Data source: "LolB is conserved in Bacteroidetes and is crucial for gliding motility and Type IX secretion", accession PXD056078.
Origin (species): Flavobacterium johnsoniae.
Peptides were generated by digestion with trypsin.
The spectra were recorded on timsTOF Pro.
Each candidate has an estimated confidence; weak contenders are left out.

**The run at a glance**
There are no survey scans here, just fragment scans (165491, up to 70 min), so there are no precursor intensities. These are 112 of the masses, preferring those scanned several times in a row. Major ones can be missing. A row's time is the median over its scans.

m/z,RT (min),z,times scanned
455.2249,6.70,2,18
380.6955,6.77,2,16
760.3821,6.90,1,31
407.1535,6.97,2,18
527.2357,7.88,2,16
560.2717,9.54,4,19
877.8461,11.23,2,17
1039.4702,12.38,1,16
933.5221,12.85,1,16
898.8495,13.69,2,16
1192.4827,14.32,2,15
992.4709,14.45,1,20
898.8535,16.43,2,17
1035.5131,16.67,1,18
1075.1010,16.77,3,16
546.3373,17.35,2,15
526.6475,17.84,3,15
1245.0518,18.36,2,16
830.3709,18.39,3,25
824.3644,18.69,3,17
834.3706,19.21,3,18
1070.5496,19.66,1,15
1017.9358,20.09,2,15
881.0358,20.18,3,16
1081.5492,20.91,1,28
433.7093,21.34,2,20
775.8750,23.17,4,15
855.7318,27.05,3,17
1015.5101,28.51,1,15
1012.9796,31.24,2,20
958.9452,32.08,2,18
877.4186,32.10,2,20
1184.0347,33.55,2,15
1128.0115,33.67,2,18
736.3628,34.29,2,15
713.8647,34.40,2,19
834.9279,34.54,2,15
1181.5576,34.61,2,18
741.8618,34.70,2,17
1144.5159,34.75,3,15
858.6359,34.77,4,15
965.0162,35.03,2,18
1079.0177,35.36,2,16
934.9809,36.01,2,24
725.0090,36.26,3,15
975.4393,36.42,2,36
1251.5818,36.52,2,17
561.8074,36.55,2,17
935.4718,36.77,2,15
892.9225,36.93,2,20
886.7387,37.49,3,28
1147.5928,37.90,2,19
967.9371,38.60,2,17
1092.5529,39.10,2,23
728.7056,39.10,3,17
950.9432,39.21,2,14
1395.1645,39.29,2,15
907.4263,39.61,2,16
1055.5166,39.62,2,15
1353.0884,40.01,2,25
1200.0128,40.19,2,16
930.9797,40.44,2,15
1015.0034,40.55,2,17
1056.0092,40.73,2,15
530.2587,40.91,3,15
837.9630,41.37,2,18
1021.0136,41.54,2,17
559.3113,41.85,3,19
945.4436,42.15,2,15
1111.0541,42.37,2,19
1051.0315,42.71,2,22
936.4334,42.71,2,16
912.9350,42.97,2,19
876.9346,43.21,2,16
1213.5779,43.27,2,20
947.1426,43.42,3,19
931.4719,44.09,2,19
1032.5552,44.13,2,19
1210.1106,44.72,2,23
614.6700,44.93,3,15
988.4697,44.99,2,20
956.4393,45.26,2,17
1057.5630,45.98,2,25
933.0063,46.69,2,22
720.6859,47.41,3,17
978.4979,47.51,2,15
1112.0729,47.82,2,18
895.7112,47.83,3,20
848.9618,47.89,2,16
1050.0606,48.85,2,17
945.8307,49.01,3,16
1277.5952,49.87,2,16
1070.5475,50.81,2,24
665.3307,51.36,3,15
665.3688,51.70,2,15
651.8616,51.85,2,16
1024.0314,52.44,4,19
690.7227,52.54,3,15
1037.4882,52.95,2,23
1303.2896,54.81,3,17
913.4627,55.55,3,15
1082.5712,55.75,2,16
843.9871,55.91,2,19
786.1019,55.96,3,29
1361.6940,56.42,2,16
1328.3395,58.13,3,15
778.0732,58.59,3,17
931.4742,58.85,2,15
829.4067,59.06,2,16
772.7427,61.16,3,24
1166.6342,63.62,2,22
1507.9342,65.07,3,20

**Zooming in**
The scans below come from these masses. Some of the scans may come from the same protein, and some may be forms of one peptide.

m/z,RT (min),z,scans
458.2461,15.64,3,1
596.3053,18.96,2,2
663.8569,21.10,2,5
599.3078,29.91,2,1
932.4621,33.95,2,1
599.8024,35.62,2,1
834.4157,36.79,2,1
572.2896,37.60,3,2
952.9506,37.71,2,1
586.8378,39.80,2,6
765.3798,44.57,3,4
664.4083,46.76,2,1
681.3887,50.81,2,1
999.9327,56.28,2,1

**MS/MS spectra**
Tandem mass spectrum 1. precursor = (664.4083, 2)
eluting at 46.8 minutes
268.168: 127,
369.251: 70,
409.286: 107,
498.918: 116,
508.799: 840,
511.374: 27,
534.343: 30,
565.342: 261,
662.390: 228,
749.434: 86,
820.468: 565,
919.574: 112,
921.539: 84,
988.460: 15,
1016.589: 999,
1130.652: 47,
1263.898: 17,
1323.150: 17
Call: VVIPVASGAIFVR
Chance of being right: 99%
Annotated peaks: y4 (534.343), y6 (662.390), y7 (749.434), y8 (820.468), y10 (1016.589), y10++ (508.799), y11++ (565.342), b4 (409.286), internal PVA (268.168)

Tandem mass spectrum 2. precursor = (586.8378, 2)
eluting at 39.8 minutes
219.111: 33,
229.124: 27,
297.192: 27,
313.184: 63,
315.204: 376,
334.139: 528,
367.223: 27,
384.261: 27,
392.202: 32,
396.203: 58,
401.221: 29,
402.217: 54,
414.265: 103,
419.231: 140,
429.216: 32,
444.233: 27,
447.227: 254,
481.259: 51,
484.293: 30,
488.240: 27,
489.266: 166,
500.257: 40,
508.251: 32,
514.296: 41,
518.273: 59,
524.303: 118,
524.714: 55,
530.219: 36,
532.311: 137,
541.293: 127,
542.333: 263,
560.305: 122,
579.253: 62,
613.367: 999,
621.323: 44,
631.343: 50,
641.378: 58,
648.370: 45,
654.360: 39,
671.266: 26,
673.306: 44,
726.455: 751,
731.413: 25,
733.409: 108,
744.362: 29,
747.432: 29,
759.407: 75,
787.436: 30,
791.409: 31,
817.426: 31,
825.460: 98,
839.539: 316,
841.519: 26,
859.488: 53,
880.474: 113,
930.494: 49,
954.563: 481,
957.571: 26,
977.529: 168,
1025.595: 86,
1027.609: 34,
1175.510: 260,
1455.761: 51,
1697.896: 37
Call: FADLLAQVPAK
Chance of being right: 99%
Annotated peaks: y3 (315.204), y4 (414.265), y5 (542.333), y6 (613.367), y7 (726.455), y8 (839.539), y9 (954.563), y10 (1025.595), b2 (219.111), b3 (334.139), b4 (447.227), b5 (560.305), b6 (631.343), b7 (759.407), y3-H2O (297.192), b4-H2O (429.216), a4 (419.231), a5 (532.311), a7 (731.413)

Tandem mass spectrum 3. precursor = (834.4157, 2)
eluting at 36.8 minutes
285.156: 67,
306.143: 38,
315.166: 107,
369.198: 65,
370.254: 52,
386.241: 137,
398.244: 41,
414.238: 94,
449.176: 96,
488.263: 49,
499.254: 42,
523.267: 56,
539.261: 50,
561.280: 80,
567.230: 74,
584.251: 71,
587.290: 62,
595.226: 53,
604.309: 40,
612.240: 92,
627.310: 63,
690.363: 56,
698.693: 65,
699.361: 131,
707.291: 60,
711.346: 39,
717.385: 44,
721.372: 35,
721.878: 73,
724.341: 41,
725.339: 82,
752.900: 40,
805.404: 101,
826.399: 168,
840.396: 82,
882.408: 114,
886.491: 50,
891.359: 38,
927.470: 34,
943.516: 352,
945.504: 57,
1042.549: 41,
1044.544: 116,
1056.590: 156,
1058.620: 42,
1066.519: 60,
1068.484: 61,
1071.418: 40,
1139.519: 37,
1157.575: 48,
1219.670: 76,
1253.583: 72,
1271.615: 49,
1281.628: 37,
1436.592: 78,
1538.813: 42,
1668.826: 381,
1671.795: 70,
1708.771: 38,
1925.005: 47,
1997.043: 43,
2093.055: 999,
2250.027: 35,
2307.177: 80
Call: YNGNYLGPVDSEIVK
Chance of being right: 90%
Annotated peaks: y6 (690.363), y8 (886.491), y9 (943.516), y10 (1056.590), y11 (1219.670), y14++ (752.900), b4 (449.176), b5 (612.240), b6 (725.339), b5-NH3 (595.226), a5 (584.251)

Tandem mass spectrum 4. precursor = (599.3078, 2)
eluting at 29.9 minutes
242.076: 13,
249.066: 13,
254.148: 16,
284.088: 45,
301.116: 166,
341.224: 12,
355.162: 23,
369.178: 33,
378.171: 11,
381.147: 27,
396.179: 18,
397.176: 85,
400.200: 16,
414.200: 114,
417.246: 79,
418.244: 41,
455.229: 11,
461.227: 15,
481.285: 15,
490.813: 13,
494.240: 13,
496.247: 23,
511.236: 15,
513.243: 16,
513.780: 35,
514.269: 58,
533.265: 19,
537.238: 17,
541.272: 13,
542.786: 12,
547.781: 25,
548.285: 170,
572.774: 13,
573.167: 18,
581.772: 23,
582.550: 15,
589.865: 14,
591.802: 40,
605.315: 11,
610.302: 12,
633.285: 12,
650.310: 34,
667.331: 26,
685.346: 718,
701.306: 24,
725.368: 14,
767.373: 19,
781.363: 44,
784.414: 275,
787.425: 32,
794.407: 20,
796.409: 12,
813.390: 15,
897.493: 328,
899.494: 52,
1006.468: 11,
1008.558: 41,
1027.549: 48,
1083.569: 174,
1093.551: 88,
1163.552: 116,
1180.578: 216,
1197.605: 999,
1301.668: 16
Call: NGELVHMLER
Chance of being right: 99%
Annotated peaks: y3 (417.246), y4 (548.285), y5 (685.346), y6 (784.414), y7 (897.493), y8++ (513.780), y9 (1083.569), b3 (301.116), b4 (414.200), b7 (781.363), y5-H2O (667.331), y6-NH3 (767.373), b3-NH3 (284.088), b4-NH3 (397.176), b5-NH3 (496.247), b9-NH3 (1006.468), parent (1197.605), internal HMLE (511.236)

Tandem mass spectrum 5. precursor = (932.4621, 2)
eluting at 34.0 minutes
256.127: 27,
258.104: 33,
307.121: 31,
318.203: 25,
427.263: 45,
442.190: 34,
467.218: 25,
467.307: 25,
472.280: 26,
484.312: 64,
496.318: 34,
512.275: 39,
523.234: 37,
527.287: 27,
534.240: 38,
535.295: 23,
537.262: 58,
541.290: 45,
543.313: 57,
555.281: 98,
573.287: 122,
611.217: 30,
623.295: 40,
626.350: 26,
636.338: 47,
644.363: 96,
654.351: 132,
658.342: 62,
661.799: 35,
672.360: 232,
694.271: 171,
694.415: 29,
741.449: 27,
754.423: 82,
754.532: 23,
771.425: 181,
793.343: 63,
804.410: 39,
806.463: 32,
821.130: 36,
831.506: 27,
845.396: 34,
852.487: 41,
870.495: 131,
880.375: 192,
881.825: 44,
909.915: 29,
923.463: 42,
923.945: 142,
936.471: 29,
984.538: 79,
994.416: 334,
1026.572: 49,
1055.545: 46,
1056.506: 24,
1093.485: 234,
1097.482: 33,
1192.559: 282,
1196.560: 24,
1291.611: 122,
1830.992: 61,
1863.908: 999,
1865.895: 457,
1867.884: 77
Call: AEGTTLVVVNSVC(cam)GC(cam)AAR
Chance of being right: 99%
Annotated peaks: y5 (534.240), y6 (694.271), y7 (793.343), y8 (880.375), y9 (994.416), y10 (1093.485), y11 (1192.559), y12 (1291.611), b3 (258.104), b6 (573.287), b7 (672.360), b8 (771.425), b9 (870.495), b10 (984.538), b5-H2O (442.190), b6-H2O (555.281), b7-H2O (654.351), b9-H2O (852.487), a7 (644.363), parent-H2O++ (923.463), parent-NH3++ (923.945), parent (1863.908)

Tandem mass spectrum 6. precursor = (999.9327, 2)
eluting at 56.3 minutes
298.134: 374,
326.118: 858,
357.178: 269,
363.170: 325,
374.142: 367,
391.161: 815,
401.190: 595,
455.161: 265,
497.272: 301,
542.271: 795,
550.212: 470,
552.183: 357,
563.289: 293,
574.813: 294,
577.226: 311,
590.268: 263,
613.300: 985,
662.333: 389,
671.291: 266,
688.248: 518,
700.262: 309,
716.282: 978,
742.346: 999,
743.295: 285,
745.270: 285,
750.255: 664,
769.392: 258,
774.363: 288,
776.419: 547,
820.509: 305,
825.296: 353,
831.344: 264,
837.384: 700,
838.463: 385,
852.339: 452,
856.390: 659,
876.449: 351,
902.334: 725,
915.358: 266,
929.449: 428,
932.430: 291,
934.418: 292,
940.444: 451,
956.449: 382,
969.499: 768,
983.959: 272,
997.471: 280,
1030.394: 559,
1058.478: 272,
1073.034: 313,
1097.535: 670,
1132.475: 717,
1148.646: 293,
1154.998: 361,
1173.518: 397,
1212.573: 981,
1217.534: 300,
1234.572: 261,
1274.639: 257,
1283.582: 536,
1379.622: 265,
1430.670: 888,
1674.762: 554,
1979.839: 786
Call: PAEMIAENLQDAFNEFC(cam)
Chance of being right: 99%
Annotated peaks: y2 (326.118), y3 (455.161), y5 (716.282), y7 (902.334), y8 (1030.394), b3 (298.134), b5 (542.271), b6 (613.300), b7 (742.346), b8 (856.390), b10 (1097.535), b11 (1212.573), b12 (1283.582), b13 (1430.670), y4-NH3 (552.183), internal ENL (357.178), internal FNE (391.161)

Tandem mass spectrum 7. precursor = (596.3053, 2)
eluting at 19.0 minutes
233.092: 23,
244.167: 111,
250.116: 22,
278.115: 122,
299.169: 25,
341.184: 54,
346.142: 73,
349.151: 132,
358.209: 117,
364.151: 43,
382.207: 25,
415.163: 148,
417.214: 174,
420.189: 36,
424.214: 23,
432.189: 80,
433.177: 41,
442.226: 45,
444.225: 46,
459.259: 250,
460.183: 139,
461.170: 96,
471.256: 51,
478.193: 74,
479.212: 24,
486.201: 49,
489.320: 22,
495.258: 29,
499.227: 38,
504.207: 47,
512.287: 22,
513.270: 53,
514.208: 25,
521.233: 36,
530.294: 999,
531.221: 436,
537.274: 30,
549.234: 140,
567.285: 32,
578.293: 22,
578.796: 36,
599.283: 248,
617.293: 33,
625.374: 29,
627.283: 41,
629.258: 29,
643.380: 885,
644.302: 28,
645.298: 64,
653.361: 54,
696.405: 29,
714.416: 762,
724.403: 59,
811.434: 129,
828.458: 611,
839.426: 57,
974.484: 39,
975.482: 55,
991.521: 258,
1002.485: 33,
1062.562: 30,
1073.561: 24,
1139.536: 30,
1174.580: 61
Call: EAYNAIATNPK
Chance of being right: 99%
Annotated peaks: y2 (244.167), y3 (358.209), y4 (459.259), y5 (530.294), y6 (643.380), y7 (714.416), y8 (828.458), y9 (991.521), y10 (1062.562), b3 (364.151), b4 (478.193), b5 (549.234), y3-NH3 (341.184), y4-NH3 (442.226), y5-H2O (512.287), y5-NH3 (513.270), y6-H2O (625.374), y7-H2O (696.405), y8-NH3 (811.434), y9-NH3 (974.484), b3-H2O (346.142), b4-H2O (460.183), b4-NH3 (461.170), b5-H2O (531.221), b6-H2O (644.302), a5 (521.233), internal YN (278.115), internal AYN (349.151), internal AYNA (420.189)

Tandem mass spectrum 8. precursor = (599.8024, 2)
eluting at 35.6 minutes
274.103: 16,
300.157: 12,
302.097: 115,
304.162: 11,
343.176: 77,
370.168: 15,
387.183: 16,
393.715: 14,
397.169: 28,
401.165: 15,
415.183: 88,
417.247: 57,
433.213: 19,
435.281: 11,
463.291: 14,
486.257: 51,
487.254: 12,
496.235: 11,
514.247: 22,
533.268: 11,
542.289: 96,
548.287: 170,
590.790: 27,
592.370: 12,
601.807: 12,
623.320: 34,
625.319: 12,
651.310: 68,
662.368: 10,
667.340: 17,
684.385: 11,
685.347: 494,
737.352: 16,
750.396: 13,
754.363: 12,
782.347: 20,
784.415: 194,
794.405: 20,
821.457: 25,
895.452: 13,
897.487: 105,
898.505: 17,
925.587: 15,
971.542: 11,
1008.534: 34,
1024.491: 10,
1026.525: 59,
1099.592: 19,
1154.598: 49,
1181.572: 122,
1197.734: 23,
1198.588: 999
Compared with scan 4, this peptide measures about 0.99 Da heavier. The peaks in common include that scan's y3, y4, y5, y6 and y7. Shifted by that mass: scan 4's b3 to 302.097, b4 to 415.183, b7 to 782.347.
Call: N(deam)GELVHMLER
Chance of being right: 99%
Annotated peaks: y2 (304.162), y3 (417.247), y4 (548.287), y5 (685.347), y5++ (343.176), y6 (784.415), y7 (897.487), y8 (1026.525), y9++ (542.289), b3 (302.097), b4 (415.183), b5 (514.247), b6 (651.310), b7 (782.347), b8 (895.452), b9 (1024.491), y5-H2O (667.340), y8-H2O (1008.534), b4-H2O (397.169), b5-H2O (496.235), a3 (274.103), a5 (486.257), a6 (623.320), parent-H2O++ (590.790), parent (1198.588), internal GEL (300.157)

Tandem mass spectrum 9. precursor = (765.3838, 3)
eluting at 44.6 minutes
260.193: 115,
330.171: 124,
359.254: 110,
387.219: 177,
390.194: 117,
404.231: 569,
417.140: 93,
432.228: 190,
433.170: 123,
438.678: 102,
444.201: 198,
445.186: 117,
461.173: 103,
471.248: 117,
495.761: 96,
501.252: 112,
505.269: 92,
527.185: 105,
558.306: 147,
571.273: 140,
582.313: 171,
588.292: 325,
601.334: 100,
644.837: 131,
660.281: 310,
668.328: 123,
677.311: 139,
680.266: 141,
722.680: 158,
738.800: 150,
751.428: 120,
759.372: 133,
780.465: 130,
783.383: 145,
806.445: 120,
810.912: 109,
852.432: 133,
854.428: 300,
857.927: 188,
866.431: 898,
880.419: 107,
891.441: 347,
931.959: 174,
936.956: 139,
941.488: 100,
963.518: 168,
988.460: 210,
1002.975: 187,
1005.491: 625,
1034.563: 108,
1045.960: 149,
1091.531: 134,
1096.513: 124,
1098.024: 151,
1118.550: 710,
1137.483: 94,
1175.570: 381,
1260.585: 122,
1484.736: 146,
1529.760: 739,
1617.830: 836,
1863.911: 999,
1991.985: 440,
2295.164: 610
Call: LGNFMNSEIIGHETTSAFGIR
Chance of being right: 90%
Annotated peaks: y10 (1118.550), y11 (1175.570), y11++ (588.292), y12++ (644.837), y15 (1617.830), y16++ (866.431), y17++ (931.959), y18++ (1005.491), b4 (432.228), b6 (677.311), y16-NH3++ (857.927), y18-H2O (1991.985), b6-NH3 (660.281), b9-H2O (988.460), a4 (404.231), parent-H2O+++ (759.372)

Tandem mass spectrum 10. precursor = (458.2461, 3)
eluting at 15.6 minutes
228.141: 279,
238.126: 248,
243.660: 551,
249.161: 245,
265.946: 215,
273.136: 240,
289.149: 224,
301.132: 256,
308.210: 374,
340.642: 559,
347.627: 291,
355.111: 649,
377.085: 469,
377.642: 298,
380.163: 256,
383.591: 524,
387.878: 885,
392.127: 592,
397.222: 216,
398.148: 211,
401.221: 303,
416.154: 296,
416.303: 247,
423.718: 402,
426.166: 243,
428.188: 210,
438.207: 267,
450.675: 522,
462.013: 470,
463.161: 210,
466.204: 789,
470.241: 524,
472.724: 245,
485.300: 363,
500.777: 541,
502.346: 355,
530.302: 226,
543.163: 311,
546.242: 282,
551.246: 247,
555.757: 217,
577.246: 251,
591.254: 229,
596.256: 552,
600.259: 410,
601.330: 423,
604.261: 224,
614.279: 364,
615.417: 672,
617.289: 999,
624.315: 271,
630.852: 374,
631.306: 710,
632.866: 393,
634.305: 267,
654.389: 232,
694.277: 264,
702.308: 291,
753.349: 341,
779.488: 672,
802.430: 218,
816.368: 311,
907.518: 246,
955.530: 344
Call: HQAEEYILNKK
Chance of being right: 60%
Annotated peaks: y5 (615.417), y5++ (308.210), y7 (907.518), b4 (466.204), y4-NH3 (485.300), b5-H2O (577.246), a2 (238.126), a4 (438.207)

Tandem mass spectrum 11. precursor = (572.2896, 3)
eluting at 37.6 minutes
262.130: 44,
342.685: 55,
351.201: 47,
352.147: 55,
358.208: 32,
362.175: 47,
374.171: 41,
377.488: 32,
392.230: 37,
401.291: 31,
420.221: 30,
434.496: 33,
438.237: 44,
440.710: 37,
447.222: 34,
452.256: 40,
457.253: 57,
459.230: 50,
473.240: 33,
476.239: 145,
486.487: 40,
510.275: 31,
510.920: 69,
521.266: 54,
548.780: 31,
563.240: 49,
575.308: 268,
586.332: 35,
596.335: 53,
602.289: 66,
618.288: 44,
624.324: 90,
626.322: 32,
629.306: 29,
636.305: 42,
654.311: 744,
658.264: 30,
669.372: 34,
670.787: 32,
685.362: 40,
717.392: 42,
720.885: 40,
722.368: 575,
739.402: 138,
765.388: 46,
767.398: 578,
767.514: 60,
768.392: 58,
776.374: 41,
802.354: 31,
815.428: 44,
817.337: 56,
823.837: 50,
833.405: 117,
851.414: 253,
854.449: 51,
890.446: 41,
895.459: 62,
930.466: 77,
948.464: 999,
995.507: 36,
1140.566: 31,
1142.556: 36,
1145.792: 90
Call: none found

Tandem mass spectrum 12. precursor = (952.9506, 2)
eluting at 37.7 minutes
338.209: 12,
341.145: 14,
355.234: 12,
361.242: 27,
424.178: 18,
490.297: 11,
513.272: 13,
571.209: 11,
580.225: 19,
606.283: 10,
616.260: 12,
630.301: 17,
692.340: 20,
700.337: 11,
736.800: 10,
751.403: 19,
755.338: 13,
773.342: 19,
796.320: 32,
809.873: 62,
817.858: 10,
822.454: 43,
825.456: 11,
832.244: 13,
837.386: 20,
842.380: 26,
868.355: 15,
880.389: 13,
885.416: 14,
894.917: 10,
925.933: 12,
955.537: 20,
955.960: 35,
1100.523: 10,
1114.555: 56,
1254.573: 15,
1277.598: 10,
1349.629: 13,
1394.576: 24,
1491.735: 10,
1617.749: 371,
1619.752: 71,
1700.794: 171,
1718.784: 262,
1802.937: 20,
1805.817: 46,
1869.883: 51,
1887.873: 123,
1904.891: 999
Call: VSTPQDYYEANFELTK
Chance of being right: 99%
Annotated peaks: y3 (361.242), y6 (751.403), y9 (1114.555), y10 (1277.598), y13 (1617.749), y14 (1718.784), y15 (1805.817), b5 (513.272), y10-H2O++ (630.301), y14-H2O (1700.794), y15-NH3++ (894.917), b7-H2O (773.342), parent (1904.891), internal PQD (341.145), internal PQDYYE (796.320)

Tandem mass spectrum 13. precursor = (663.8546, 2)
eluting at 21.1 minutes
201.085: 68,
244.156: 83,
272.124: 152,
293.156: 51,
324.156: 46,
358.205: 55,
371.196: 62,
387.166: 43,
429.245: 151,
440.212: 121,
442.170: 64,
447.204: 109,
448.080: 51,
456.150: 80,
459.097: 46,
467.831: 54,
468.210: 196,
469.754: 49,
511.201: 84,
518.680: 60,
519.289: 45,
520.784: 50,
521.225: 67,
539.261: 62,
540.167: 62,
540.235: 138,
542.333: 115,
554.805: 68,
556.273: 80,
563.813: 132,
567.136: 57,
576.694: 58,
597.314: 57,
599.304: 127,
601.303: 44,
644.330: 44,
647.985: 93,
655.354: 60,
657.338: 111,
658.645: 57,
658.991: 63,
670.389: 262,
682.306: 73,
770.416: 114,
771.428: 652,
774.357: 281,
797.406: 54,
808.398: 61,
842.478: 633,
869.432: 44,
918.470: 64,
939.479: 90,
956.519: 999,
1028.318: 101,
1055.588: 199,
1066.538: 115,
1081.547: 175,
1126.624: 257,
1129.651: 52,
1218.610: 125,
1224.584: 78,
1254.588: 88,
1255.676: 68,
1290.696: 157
Call: AEAVNATQIANPK
Chance of being right: 99%
Annotated peaks: y3 (358.205), y4 (429.245), y5 (542.333), y6 (670.389), y7 (771.428), y8 (842.478), y9 (956.519), y10 (1055.588), y11 (1126.624), y11++ (563.813), y12 (1255.676), b2 (201.085), b3 (272.124), b4 (371.196), b6 (556.273), y9-NH3 (939.479), y9-H2O++ (469.754), y10-H2O++ (519.289), y11-H2O++ (554.805), b5-NH3 (468.210), parent-NH3++ (655.354)

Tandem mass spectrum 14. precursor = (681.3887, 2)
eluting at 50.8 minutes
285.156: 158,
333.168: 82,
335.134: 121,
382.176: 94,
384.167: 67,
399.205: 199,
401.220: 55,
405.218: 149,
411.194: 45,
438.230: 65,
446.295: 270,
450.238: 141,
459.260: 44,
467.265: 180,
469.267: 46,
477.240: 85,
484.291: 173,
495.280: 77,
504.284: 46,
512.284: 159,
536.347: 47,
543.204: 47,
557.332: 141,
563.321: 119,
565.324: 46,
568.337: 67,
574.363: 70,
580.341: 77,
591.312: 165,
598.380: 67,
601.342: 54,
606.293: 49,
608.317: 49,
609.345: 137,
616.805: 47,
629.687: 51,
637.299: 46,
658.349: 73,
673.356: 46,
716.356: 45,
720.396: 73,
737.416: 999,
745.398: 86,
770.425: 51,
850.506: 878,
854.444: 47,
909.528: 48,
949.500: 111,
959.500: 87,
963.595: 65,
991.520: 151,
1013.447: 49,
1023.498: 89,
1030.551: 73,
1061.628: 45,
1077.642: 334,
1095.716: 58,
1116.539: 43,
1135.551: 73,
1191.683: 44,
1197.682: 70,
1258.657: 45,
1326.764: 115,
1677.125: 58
Call: GNLNLLYQLVSK
Chance of being right: 99%
Annotated peaks: y4 (446.295), y5 (574.363), y6 (737.416), y7 (850.506), y8 (963.595), y9 (1077.642), b3 (285.156), b4 (399.205), b5 (512.284), y5-NH3 (557.332), y6-NH3 (720.396), b4-NH3 (382.176), b7-H2O (770.425), b11-H2O (1197.682), a5 (484.291), internal NLLY (504.284)

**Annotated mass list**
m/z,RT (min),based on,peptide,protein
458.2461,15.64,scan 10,HQAEEYILNKK (uncertain),"NAD-dependent epimerase/dehydratase (A5FN52), if the peptide is right"
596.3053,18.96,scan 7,EAYNAIATNPK,lgt
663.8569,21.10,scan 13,AEAVNATQIANPK,lgt
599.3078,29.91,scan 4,NGELVHMLER,"Putative bacilliredoxin, YphP/YqiW family (A0A1M5RDR2)"
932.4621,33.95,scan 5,AEGTTLVVVNSVC(cam)GC(cam)AAR,"Putative bacilliredoxin, YphP/YqiW family (A0A1M5RDR2)"
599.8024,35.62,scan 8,N(deam)GELVHMLER,"Putative bacilliredoxin, YphP/YqiW family (A0A1M5RDR2)"
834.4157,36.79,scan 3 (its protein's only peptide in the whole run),YNGNYLGPVDSEIVK,Knr4/Smi1-like domain-containing protein (A5FCA8) (rests on one peptide)
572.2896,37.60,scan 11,no label,-
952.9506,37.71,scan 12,VSTPQDYYEANFELTK,NAD-dependent epimerase/dehydratase (A5FN52)
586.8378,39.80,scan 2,FADLLAQVPAK,lgt
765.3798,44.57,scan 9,LGNFMNSEIIGHETTSAFGIR,lgt
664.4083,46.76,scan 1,VVIPVASGAIFVR,lgt
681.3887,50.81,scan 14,GNLNLLYQLVSK,NAD-dependent epimerase/dehydratase (A5FN52)
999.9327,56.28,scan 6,PAEMIAENLQDAFNEFC(cam),"Putative bacilliredoxin, YphP/YqiW family (A0A1M5RDR2)"

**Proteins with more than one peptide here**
- Scans 1, 2, 7, 9 and 13: 5 peptides of Phosphatidylglycerol--prolipoprotein diacylglyceryl transferase (lgt, A0A1M7C0U2). These scans cover residues 139-172 and 181-215 of its 310 residues.
- Scans 4, 5, 6 and 8: 3 peptides of Putative bacilliredoxin, YphP/YqiW family (SAMN05444388_108102, A0A1M5RDR2). These scans cover residues 34-51, 104-113 and 120-136 of its 136 residues.
- Scans 12 and 14: 2 peptides of NAD-dependent epimerase/dehydratase (Fjoh_0337, A5FN52). These scans cover residues 60-75 and 155-166 of its 298 residues. Scan 10 may belong here too.